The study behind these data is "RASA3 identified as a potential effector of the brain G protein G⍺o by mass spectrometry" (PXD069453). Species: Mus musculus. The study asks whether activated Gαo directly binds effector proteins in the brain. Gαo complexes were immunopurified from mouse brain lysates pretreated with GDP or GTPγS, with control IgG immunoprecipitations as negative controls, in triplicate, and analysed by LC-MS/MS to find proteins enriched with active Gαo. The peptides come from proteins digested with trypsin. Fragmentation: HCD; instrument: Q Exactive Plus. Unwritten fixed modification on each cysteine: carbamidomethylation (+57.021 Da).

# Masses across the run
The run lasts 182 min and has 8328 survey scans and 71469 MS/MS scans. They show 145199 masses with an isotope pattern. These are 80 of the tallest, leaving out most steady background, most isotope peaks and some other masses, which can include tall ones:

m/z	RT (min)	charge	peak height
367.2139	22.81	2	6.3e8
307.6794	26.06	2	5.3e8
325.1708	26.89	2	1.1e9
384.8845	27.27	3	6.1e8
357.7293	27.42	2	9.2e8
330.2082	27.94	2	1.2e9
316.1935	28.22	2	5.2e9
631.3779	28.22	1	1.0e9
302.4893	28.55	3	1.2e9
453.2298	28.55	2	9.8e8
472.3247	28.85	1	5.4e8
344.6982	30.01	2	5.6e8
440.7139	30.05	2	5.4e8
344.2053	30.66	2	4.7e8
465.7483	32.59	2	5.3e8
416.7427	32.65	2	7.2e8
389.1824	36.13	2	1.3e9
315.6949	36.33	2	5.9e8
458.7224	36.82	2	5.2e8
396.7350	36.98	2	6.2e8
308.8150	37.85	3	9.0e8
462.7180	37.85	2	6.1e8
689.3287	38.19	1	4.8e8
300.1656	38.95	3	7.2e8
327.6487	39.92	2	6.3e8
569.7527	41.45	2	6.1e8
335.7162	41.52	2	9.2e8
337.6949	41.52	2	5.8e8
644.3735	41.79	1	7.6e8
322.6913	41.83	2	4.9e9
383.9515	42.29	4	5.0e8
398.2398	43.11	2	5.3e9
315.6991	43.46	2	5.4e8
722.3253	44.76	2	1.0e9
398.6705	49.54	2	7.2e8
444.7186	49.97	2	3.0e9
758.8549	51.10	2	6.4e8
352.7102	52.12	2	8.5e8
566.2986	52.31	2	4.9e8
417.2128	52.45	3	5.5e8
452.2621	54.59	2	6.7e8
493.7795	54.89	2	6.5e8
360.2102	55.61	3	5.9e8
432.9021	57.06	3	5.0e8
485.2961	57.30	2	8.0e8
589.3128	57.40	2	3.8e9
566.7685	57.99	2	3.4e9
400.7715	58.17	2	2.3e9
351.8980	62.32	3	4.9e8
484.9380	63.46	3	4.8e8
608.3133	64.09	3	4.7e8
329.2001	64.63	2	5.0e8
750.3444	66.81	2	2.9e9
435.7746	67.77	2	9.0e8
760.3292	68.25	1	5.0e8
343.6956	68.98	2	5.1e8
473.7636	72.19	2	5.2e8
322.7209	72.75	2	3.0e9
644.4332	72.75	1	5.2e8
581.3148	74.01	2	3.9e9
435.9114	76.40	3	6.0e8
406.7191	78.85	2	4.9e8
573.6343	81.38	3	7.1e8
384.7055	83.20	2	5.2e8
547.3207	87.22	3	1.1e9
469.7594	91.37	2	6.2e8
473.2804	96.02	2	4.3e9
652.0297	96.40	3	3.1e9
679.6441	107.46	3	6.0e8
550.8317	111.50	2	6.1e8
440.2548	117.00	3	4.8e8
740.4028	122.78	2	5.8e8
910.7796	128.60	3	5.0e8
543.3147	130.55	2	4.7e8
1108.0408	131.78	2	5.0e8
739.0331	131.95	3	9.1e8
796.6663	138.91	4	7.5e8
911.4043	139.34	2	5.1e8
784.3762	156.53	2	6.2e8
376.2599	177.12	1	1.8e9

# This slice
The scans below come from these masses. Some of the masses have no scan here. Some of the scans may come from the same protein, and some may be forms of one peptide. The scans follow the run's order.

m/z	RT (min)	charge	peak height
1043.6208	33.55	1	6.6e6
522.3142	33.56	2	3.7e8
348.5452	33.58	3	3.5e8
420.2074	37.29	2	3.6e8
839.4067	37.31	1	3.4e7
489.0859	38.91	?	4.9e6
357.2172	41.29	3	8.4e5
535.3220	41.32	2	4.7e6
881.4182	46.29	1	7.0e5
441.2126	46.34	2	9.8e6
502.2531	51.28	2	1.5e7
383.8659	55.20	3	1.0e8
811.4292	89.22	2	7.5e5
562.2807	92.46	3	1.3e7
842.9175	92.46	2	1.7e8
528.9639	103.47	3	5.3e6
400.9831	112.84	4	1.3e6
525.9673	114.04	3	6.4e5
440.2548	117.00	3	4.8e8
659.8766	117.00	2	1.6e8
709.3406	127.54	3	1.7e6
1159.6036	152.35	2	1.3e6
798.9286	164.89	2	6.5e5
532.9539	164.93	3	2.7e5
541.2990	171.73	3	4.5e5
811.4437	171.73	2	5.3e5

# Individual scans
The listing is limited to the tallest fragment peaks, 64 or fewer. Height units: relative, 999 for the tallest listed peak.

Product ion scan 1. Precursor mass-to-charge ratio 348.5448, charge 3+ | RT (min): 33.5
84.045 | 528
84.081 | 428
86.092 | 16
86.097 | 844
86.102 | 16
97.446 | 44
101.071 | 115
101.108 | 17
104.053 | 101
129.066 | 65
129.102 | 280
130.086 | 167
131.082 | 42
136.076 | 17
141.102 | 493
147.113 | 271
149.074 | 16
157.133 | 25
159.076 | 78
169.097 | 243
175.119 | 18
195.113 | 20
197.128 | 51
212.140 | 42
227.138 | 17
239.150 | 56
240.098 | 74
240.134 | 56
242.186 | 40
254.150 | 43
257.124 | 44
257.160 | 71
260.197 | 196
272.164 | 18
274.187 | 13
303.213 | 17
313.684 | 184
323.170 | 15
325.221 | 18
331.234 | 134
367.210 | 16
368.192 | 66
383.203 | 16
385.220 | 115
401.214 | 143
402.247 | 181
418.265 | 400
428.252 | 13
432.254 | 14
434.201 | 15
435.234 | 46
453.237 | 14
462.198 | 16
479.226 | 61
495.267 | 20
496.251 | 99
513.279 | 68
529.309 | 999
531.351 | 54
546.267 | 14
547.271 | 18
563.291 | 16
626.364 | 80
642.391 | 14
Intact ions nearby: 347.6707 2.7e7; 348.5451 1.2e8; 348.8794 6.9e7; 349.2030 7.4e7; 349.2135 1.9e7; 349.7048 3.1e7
Possible sequences:
  KQQQLSALK | very strong, 99%
Protein: Myosin-10 (Myh10, Q61879)
Annotated peaks: y1 147.113; y2 260.197; y3 331.234; y4 418.265; y5 531.351; b2 257.160; b3 385.220; b4 513.279; b5 626.364; b5^2 313.684; y1-H2O 129.102; y1-NH3 130.086; y2-H2O 242.186; y6-NH3 642.391; b2-H2O 239.150; b2-NH3 240.134; b3-H2O 367.210; b3-NH3 368.192; b4-H2O 495.267; b4-NH3 496.251; a1 101.108; immonium Q-NH3 84.045; immonium K-NH3 84.081; immonium L/I 86.097; immonium Q 101.071

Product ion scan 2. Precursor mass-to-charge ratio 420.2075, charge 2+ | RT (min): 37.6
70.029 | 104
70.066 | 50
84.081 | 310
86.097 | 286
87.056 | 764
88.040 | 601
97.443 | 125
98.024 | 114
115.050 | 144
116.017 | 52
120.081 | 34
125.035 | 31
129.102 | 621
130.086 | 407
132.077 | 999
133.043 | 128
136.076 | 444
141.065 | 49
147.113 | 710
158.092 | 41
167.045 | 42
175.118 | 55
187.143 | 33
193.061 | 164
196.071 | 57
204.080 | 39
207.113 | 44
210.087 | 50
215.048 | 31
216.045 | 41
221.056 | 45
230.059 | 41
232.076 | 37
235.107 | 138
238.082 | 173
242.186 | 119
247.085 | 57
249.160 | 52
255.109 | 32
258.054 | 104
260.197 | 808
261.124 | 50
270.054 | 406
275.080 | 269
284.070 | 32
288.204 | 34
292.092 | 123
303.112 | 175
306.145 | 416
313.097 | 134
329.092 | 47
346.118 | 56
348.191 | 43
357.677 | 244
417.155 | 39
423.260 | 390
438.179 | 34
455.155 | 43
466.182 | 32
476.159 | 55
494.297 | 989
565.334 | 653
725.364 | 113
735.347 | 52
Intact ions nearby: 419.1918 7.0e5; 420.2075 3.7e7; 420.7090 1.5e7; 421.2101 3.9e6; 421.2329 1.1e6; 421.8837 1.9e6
Possible sequences:
  NCAAYLK | very strong, 99%
Protein: Myosin-10 (Myh10, Q61879) (or a close relative)
Annotated peaks: y1 147.113; y2 260.197; y3 423.260; y4 494.297; y5 565.334; y6 725.364; b2 275.080; b3 346.118; b4 417.155; y1-H2O 129.102; y1-NH3 130.086; y2-H2O 242.186; b2-NH3 258.054; b3-NH3 329.092; a1 87.056; a2 247.085; CA-CO internal 204.080; AY-CO internal 207.113; CA internal 232.076; AY internal 235.107; CAA internal 303.112; AAY internal 306.145; AYL internal 348.191; immonium K-NH3 84.081; immonium L/I 86.097; immonium C(cam) 133.043; immonium Y 136.076

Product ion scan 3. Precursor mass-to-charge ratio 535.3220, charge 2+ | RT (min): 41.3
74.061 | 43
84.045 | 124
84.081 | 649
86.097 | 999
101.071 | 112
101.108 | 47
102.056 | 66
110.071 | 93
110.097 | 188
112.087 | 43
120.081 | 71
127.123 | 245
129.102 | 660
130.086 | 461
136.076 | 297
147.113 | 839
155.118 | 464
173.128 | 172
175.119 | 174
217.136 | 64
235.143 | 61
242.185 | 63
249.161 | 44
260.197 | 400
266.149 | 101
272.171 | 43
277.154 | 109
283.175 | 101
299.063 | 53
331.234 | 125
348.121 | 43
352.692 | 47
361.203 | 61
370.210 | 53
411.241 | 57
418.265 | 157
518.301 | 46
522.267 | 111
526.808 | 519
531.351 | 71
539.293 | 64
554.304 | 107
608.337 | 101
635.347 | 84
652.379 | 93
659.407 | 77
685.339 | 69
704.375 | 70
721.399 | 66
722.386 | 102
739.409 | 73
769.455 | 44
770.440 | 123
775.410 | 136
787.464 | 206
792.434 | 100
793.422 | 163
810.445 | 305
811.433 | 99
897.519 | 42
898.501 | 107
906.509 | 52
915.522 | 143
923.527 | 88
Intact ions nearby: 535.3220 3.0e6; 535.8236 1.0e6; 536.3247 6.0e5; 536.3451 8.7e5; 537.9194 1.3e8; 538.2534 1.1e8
Compared with scan 1, this peptide measures about 26.02 Da heavier. Shared peaks include that scan's y1, y2, y3, y4 and y5. Moved by the same mass: that scan's b2 to 283.175, b4 to 539.293, b5 to 652.379.
Possible sequences:
  [Delta:H(2)C(2)]-KQQQLSALK | strong, 90%
Protein: Myosin-10 (Myh10, Q61879)
Annotated peaks: y1 147.113; y2 260.197; y3 331.234; y4 418.265; y5 531.351; y6 659.407; y7 787.464; y8 915.522; b1 155.118; b2 283.175; b4 539.293; b5 652.379; b6 739.409; b6^2 370.210; b7 810.445; b8 923.527; y1-H2O 129.102; y1-NH3 130.086; y2-H2O 242.185; y7-H2O 769.455; y7-NH3 770.440; y8-H2O 897.519; y8-NH3 898.501; b2-NH3 266.149; b4-NH3 522.267; b5-NH3 635.347; b6-H2O 721.399; b6-NH3 722.386; b6-H2O^2 361.203; b7-H2O 792.434; b7-NH3 793.422; b8-NH3 906.509; a1 127.123; prec-NH3^2 526.808; immonium Q-NH3 84.045; immonium K-NH3 84.081; immonium L/I 86.097; immonium Q 101.071; immonium K 101.108

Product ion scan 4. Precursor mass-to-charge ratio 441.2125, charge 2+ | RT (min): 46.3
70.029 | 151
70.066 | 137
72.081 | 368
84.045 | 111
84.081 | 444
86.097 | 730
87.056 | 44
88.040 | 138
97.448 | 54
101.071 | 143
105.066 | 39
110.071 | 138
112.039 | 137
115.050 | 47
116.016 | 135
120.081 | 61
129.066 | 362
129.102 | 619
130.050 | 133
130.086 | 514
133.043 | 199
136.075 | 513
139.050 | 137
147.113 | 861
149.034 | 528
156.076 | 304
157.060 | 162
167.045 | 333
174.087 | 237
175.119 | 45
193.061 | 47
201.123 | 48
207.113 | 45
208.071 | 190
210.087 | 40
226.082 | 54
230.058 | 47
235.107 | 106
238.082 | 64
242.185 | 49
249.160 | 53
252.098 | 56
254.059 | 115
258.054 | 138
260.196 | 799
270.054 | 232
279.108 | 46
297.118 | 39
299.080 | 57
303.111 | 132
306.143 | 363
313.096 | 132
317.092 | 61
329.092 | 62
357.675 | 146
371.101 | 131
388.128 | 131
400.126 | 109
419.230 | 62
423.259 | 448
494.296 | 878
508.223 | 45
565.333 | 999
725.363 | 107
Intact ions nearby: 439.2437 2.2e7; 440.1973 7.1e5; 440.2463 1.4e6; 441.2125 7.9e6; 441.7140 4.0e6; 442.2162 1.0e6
Relative to scan 2, this peptide measures about 42.01 Da heavier. The peaks in common include that scan's y1, y2, y3, y4, y5 and y6. Moved by the same mass: that scan's b2 to 317.092, b3 to 388.128.
Possible sequences:
  [Acetyl]-NCAAYLK | strong, 90%
Protein: Myosin-10 (Myh10, Q61879) (or a close relative)
Annotated peaks: y1 147.113; y2 260.196; y3 423.259; y4 494.296; y5 565.333; y6 725.363; b1 157.060; b2 317.092; b3 388.128; y1-H2O 129.102; y1-NH3 130.086; y2-H2O 242.185; b2-H2O 299.080; b3-NH3 371.101; a1 129.066; AY-CO internal 207.113; AY internal 235.107; CAA internal 303.111; AAY internal 306.143; AAYL internal 419.230; immonium K-NH3 84.081; immonium L/I 86.097; immonium N 87.056; immonium C(cam) 133.043; immonium Y 136.075

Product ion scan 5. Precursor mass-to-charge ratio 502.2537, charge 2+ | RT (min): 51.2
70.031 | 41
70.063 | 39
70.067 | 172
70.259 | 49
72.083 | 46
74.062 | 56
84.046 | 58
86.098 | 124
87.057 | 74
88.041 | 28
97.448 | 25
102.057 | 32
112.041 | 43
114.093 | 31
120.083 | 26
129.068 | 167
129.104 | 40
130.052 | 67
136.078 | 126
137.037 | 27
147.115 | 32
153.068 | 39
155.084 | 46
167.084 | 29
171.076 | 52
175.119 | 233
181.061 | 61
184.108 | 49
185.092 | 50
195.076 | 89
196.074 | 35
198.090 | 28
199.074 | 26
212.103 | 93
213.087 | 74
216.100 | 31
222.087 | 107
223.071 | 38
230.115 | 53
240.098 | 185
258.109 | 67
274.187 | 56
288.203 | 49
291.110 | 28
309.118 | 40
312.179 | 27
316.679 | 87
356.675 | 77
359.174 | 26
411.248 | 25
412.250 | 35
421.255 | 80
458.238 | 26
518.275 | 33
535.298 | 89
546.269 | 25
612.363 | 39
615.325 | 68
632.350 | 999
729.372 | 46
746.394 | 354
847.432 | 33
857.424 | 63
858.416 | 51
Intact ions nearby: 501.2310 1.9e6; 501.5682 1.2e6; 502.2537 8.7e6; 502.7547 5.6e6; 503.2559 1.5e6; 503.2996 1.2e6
Possible sequences:
  [Acetyl]-NTNPNFVR | strong, 90%
Protein: Myosin-10 (Myh10, Q61879) (or a close relative)
Annotated peaks: y1 175.119; y2 274.187; y3 421.255; y4 535.298; y5 632.350; y5^2 316.679; y6 746.394; b2 258.109; y4-NH3 518.275; y5-NH3 615.325; y6-NH3 729.372; b2-H2O 240.098; a1 129.068; a2 230.115; NP-CO internal 184.108; NP internal 212.103; TN internal 216.100; PNFV internal 458.238; immonium V 72.083; immonium F 120.083

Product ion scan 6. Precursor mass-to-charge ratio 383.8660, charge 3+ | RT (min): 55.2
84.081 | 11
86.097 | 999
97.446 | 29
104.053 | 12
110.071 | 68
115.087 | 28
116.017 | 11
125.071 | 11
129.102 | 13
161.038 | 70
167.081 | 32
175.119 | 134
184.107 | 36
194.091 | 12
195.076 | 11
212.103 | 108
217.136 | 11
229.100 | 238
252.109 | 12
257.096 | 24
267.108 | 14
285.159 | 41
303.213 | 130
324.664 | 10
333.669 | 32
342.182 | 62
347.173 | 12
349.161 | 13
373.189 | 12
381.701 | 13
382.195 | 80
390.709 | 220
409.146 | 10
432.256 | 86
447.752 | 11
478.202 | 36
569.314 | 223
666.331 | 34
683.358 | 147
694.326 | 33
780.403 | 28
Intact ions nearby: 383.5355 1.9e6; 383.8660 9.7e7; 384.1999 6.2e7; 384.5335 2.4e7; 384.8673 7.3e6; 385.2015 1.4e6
Possible sequences: no confident match

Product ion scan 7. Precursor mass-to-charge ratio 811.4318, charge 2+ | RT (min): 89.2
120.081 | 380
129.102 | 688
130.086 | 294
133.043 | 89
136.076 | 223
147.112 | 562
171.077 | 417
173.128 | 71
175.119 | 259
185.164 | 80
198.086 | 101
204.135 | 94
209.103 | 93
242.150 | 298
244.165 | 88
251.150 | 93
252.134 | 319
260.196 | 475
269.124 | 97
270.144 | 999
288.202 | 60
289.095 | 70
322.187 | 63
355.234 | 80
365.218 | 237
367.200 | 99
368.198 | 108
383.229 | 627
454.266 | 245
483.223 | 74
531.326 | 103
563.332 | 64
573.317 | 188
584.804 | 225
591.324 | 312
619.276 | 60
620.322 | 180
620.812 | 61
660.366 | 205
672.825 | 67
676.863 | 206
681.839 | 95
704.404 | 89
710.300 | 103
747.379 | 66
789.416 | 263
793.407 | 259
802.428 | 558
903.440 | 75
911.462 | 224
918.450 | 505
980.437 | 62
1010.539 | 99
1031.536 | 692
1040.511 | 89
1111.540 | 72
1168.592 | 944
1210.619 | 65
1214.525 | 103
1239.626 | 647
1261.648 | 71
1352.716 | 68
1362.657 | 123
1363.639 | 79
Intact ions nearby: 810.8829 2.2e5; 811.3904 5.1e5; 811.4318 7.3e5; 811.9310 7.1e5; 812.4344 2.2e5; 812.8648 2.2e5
Possible sequences:
  [Acetyl]-AGVLAHLEEERDLK | strong, 85%
Protein: Myosin-10 (Myh10, Q61879) (or a close relative)
Annotated peaks: y1 147.112; y2 260.196; y4 531.326; y5 660.366; y6 789.416; y7 918.450; y8 1031.536; y9 1168.592; y9^2 584.804; y10 1239.626; y10^2 620.322; y11 1352.716; y11^2 676.863; b2 171.077; b3 270.144; b4 383.229; b5 454.266; b6 591.324; b7 704.404; b12 1362.657; b12^2 681.839; y1-H2O 129.102; y1-NH3 130.086; b3-H2O 252.134; b4-H2O 365.218; b6-H2O 573.317; b12-H2O^2 672.825; a3 242.150; a4 355.234; a6 563.332; prec-H2O^2 802.428; AH internal 209.103; HL internal 251.150; LAH internal 322.187

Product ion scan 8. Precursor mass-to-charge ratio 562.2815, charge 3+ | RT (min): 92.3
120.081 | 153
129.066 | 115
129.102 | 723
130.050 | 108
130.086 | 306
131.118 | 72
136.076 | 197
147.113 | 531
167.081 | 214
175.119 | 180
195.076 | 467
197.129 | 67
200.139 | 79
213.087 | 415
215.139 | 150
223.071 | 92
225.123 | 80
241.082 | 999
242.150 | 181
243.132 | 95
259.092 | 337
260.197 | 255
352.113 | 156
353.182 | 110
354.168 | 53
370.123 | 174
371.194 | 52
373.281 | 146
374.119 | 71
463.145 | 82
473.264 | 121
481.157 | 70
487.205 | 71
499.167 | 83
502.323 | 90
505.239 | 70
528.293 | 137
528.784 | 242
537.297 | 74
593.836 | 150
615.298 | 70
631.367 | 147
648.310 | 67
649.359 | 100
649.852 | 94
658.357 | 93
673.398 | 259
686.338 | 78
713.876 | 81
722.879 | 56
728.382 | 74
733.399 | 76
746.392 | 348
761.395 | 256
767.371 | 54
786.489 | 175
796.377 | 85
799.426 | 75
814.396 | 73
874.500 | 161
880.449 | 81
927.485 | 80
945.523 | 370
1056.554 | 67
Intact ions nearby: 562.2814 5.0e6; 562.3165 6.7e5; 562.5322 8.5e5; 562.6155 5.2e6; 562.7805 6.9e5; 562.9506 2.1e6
Possible sequences:
  [Gln->pyro-Glu]-QEEELQAKDEELLK | very strong, 99%
Protein: Myosin-10 (Myh10, Q61879)
Annotated peaks: y1 147.113; y2 260.197; y3 373.281; y4 502.323; y5 631.367; y6 746.392; y8 945.523; y8^2 473.264; y9^2 537.297; y10^2 593.836; y11^2 658.357; y12^2 722.879; b2 241.082; b3 370.123; b4 499.167; y1-H2O 129.102; y1-NH3 130.086; y6-H2O 728.382; y9-NH3 1056.554; y9-H2O^2 528.293; y9-NH3^2 528.784; y11-H2O^2 649.359; y12-H2O^2 713.876; b2-H2O 223.071; b3-H2O 352.113; b4-H2O 481.157; a2 213.087; AK internal 200.139; EL-CO internal 215.139; EL-H2O internal 225.123; LQ internal 242.150; EL internal 243.132; EE internal 259.092; ELQ-H2O internal 353.182; ELQ internal 371.194; DEE internal 374.119; DEEL internal 487.205

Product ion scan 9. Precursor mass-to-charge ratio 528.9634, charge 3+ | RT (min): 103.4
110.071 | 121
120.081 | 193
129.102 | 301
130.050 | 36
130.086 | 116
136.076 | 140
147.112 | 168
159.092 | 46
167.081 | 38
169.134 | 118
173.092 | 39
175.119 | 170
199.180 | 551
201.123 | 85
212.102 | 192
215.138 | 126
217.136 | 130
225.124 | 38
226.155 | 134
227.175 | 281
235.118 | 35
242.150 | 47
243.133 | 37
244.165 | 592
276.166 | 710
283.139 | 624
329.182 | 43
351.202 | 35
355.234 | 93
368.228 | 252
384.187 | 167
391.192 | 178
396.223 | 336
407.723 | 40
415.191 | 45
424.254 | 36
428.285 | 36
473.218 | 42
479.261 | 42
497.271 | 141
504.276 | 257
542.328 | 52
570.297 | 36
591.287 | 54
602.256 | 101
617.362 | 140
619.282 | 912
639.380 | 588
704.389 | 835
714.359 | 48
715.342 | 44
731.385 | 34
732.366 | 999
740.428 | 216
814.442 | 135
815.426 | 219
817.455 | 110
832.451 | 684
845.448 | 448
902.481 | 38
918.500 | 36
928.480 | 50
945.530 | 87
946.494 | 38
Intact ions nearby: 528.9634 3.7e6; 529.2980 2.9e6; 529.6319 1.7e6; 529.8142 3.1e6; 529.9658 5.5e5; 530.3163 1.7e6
Possible sequences:
  [Acetyl]-QRYEILTPNAIPK | moderate, 80%
Protein: Myosin-10 (Myh10, Q61879) (or a close relative), if the peptide is right
Annotated peaks: y1 147.112; y2 244.165; y4 428.285; y5 542.328; y6 639.380; y7 740.428; b4 619.282; b5 732.366; b6 845.448; b7 946.494; y1-H2O 129.102; y1-NH3 130.086; y2-H2O 226.155; b3-NH3 473.218; b4-NH3 602.256; b5-H2O 714.359; b5-NH3 715.342; b7-H2O 928.480; b9-H2O^2 570.297; a4 591.287; a6 817.455; a7 918.500; PNA internal 283.139; TPNA internal 384.187; PNAI internal 396.223; immonium Y 136.076

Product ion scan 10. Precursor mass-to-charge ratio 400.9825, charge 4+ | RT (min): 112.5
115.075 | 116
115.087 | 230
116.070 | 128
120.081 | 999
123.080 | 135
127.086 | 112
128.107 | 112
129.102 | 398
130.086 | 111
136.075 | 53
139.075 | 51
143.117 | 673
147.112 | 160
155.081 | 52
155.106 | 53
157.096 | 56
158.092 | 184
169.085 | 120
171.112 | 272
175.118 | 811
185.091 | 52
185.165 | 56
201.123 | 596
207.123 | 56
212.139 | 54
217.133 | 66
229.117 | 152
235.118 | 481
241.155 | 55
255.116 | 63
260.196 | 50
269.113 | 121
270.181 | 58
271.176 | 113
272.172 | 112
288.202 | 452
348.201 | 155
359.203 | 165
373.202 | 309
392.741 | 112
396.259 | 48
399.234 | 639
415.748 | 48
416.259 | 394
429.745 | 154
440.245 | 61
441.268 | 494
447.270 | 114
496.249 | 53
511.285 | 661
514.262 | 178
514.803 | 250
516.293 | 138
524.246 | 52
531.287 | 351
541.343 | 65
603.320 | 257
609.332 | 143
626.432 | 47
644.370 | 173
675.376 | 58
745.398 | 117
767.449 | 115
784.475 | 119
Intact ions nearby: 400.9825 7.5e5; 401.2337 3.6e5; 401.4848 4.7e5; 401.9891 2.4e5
Possible sequences:
  [Delta:H(2)C(2)]-AGKLDPHLVLDQLR | strong, 85%
Protein: Myosin-10 (Myh10, Q61879) (or a close relative)
Annotated peaks: y1 175.118; y2 288.202; y3 416.259; y4 531.287; y5 644.370; b2 155.081; b4 396.259; b5 511.285; b7 745.398; b7^2 373.202; b8^2 429.745; y1-NH3 158.092; y2-NH3 271.176; y3-NH3 399.234; y4-NH3 514.262; a2 127.086; PHL internal 348.201; LVLD internal 441.268; PHLV internal 447.270; PHLVLD internal 675.376

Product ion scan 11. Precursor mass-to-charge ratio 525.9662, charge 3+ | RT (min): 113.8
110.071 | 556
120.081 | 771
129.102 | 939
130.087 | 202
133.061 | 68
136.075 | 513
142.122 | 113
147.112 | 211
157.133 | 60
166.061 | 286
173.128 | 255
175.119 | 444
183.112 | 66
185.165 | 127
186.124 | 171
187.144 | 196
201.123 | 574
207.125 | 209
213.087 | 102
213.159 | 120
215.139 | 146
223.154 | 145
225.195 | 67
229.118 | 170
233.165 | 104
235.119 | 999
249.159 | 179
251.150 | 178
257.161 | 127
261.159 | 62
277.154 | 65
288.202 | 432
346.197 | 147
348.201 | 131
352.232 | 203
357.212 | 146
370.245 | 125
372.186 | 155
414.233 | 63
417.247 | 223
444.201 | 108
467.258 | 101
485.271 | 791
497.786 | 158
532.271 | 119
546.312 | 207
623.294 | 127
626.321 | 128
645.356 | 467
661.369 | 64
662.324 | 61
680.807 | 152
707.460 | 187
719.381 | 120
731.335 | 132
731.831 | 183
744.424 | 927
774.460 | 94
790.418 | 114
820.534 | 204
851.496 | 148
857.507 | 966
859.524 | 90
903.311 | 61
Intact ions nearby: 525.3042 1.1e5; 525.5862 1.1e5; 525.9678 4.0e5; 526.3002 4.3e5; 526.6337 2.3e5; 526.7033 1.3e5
Possible sequences:
  AGKLDPHLVLDQ[Deamidated]LR | very strong, 99%
Protein: Myosin-10 (Myh10, Q61879) (or a close relative)
Annotated peaks: y1 175.119; y2 288.202; y3 417.247; y4 532.271; y5 645.356; y6 744.424; y7 857.507; y8^2 497.786; y9^2 546.312; b3 257.161; b4 370.245; b5 485.271; b7 719.381; b3-H2O^2 120.081; b4-H2O 352.232; b5-H2O 467.258; LV-CO internal 185.165; GK internal 186.124; LD-CO internal 201.123; PH-CO internal 207.125; DP internal 213.087; LV internal 213.159; HL-CO internal 223.154; LD internal 229.118; PH internal 235.119; HL internal 251.150; PHL internal 348.201; KLD internal 357.212; GKLD internal 414.233; immonium H 110.071

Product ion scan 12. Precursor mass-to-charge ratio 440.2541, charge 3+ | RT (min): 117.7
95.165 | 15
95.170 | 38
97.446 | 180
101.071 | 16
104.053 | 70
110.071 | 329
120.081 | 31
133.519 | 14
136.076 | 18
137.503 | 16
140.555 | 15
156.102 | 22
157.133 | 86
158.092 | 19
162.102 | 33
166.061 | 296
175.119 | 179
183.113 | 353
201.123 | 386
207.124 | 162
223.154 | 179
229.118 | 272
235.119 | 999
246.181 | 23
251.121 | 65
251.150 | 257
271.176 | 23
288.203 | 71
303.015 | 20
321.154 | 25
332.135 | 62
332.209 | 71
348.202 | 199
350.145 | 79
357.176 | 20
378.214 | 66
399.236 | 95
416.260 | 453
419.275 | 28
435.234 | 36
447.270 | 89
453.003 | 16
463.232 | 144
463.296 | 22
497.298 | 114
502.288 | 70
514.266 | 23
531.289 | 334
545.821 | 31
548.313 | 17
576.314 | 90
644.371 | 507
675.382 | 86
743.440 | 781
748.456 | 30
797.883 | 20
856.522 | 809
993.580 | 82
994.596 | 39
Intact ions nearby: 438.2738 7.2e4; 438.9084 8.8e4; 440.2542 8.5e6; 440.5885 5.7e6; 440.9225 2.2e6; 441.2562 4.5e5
Compared with scan 10, the neutral mass is about 282.16 Da lighter. Recurring here: that scan's y1, y2, y3, y4 and y5. Moved by the same mass: that scan's b5 to 229.118 (b2 here), b7 to 463.232 (b4 here).
Possible sequences:
  LDPHLVLDQLR | very strong, 99%
Protein: Myosin-10 (Myh10, Q61879) (or a close relative)
Annotated peaks: y1 175.119; y2 288.203; y3 416.260; y4 531.289; y5 644.371; y6 743.440; y7 856.522; y8 993.580; y8^2 497.298; y9^2 545.821; b2 229.118; b4 463.232; b5 576.314; b6 675.382; y1-NH3 158.092; y2-NH3 271.176; y3-NH3 399.236; y4-NH3 514.266; a2 201.123; a4 435.234; PH-CO internal 207.124; HL-CO internal 223.154; PH internal 235.119; HL internal 251.150; PHL internal 348.202; DPH internal 350.145; LDQ internal 357.176; PHLV internal 447.270; immonium Q 101.071; immonium H 110.071

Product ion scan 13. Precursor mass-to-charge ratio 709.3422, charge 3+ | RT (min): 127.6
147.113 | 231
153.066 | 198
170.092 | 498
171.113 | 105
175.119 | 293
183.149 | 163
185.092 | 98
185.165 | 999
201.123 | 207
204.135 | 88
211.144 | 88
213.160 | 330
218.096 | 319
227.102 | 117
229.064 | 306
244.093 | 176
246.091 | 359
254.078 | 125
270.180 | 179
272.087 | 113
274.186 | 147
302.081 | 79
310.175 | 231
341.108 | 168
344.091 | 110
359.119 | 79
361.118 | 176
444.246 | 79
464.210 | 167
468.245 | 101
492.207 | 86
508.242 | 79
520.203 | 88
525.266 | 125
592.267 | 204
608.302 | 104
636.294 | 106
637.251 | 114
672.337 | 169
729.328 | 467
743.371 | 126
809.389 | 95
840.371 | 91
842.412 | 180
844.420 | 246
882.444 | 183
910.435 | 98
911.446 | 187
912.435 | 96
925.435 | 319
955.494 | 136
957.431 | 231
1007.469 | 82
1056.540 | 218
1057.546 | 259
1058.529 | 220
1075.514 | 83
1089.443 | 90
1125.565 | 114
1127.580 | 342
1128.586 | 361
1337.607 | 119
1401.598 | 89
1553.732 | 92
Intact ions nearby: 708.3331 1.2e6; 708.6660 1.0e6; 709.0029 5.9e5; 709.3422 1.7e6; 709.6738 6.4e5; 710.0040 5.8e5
Possible sequences:
  IVGLDQVTGM[Oxidation]TETAFGSAYK, carrying a sodium ion in place of a proton (+21.982 Da) at an undetermined site | weak, 40%
Protein: Myosin-10 (Myh10, Q61879), if the peptide is right
Annotated peaks: y1 147.113; y2 310.175; y4 468.245; y5 525.266; y6 672.337; y7 743.371; y8 844.420; y18^2 957.431; b2 213.160; b3 270.180; y5-NH3 508.242; y18-CH4SO^2 925.435; a2 185.165

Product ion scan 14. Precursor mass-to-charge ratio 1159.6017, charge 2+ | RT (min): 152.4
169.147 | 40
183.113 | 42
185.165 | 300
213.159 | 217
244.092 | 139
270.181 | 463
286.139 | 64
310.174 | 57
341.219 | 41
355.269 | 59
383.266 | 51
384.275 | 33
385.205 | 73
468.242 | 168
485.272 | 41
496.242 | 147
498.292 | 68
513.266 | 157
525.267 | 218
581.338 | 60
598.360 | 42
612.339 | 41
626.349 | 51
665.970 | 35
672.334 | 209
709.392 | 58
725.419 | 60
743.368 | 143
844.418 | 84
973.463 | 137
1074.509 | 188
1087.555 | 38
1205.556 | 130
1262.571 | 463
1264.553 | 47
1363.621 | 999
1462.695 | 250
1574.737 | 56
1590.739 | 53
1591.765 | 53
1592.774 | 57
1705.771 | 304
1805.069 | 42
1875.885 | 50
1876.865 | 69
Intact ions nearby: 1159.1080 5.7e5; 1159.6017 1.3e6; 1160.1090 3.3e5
Possible sequences:
  IVGLDQVTGMTETAFGSAYKTK with an M+1 precursor | moderate, 80%
Protein: Myosin-10 (Myh10, Q61879), if the peptide is right
Annotated peaks: y15 1592.774; b2 213.159; b3 270.181; b4 383.266; b5 498.292; b6 626.349; b7 725.419; y15-H2O 1574.737; a2 185.165; a4 355.269; GLD internal 286.139; VGLD internal 385.205

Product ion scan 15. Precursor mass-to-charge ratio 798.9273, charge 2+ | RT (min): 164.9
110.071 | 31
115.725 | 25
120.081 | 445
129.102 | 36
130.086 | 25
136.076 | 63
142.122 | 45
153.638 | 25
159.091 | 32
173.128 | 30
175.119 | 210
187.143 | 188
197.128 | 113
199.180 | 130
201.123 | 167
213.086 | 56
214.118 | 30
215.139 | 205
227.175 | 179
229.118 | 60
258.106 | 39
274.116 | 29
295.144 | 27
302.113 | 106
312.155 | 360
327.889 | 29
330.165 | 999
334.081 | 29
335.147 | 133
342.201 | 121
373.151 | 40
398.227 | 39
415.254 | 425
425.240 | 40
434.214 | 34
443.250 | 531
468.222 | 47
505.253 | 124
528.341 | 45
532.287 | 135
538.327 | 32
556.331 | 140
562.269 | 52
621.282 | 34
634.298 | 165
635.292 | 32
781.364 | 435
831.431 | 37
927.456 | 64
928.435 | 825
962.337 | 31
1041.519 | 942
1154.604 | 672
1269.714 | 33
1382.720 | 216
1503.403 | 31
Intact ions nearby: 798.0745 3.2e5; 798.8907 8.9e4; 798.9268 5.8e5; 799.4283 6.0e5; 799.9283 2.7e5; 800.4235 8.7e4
Possible sequences:
  ITDIIIFFQ[Deamidated]AVCR | very strong, 99%
Protein: Myosin-10 (Myh10, Q61879)
Annotated peaks: y1 175.119; y2 335.147; y3 434.214; y4 505.253; y5 634.298; y6 781.364; y7 928.435; y8 1041.519; y9 1154.604; y11 1382.720; b2 215.139; b3 330.165; b4 443.250; b5 556.331; b2-H2O 197.128; b3-H2O 312.155; b4-H2O 425.240; b5-H2O 538.327; a2 187.143; a4 415.254; a5 528.341; II-CO internal 199.180; DI-CO internal 201.123; II internal 227.175; DI internal 229.118; FF internal 295.144; DII internal 342.201; immonium F 120.081

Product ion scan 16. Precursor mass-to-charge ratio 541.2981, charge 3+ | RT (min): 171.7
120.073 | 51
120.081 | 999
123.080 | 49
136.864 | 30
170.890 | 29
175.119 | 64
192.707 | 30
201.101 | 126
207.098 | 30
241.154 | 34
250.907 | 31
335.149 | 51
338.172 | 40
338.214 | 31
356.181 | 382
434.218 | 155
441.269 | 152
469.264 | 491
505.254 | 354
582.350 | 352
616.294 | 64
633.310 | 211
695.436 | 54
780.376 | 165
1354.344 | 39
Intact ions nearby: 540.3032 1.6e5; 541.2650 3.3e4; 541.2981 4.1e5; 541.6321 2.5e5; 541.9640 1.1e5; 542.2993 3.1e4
Against scan 15, the neutral mass is about 25.03 Da heavier. Shared peaks include scan 15's y1, y2, y3 and y4.
Possible sequences:
  [Delta:H(2)C(2)]-ITDIIIFFQAVCR | strong, 90%
Protein: Myosin-10 (Myh10, Q61879)
Annotated peaks: y1 175.119; y2 335.149; y3 434.218; y4 505.254; y5 633.310; y6 780.376; b2 241.154; b3 356.181; b4 469.264; b5 582.350; b6 695.436; y5-NH3 616.294; b3-H2O 338.172; a4 441.269; immonium F 120.081

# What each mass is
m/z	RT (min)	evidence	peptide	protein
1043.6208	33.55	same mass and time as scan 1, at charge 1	KQQQLSALK	Myh10
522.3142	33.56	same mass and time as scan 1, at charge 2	KQQQLSALK	Myh10
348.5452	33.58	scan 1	KQQQLSALK	Myh10
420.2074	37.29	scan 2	NCAAYLK	Myh10 (or a close relative)
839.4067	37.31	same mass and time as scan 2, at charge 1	NCAAYLK	Myh10 (or a close relative)
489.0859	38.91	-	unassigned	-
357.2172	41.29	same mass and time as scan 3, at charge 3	[Delta:H(2)C(2)]-KQQQLSALK	Myh10
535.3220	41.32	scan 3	[Delta:H(2)C(2)]-KQQQLSALK	Myh10
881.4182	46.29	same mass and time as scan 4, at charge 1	[Acetyl]-NCAAYLK	Myh10 (or a close relative)
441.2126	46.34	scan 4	[Acetyl]-NCAAYLK	Myh10 (or a close relative)
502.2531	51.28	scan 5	[Acetyl]-NTNPNFVR	Myh10 (or a close relative)
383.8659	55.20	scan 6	unassigned	-
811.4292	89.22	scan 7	[Acetyl]-AGVLAHLEEERDLK	Myh10 (or a close relative)
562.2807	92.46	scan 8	[Gln->pyro-Glu]-QEEELQAKDEELLK	Myh10
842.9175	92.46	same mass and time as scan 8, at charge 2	[Gln->pyro-Glu]-QEEELQAKDEELLK	Myh10
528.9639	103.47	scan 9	[Acetyl]-QRYEILTPNAIPK (uncertain)	Myh10 (or a close relative), if the peptide is right
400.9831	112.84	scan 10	[Delta:H(2)C(2)]-AGKLDPHLVLDQLR	Myh10 (or a close relative)
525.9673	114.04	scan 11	AGKLDPHLVLDQ[Deamidated]LR	Myh10 (or a close relative)
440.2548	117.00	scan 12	LDPHLVLDQLR	Myh10 (or a close relative)
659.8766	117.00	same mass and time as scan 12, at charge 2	LDPHLVLDQLR	Myh10 (or a close relative)
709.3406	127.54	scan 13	IVGLDQVTGM[Oxidation]TETAFGSAYK with a sodium ion in place of a proton (+21.982 Da); the site is not settled (only a guess)	Myh10, if the peptide is right
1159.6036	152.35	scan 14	IVGLDQVTGMTETAFGSAYKTK with an M+1 precursor (uncertain)	Myh10, if the peptide is right
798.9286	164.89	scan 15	ITDIIIFFQ[Deamidated]AVCR	Myh10
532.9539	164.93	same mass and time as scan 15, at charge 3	ITDIIIFFQ[Deamidated]AVCR	Myh10
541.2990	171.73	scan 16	[Delta:H(2)C(2)]-ITDIIIFFQAVCR	Myh10
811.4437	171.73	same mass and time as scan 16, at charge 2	[Delta:H(2)C(2)]-ITDIIIFFQAVCR	Myh10

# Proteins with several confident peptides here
- Scans 1, 2, 3, 4, 5, 7, 8, 10, 11, 12, 15 and 16: 8 peptides of Myosin-10 (Myh10, Q61879). These scans cover residues 670-677, 687-700, 772-798, 809-817, 822-828 and 850-863 of its 1976 residues. 5 of the peptides could also come from a close relative. Scans 9, 13 and 14 may belong here too.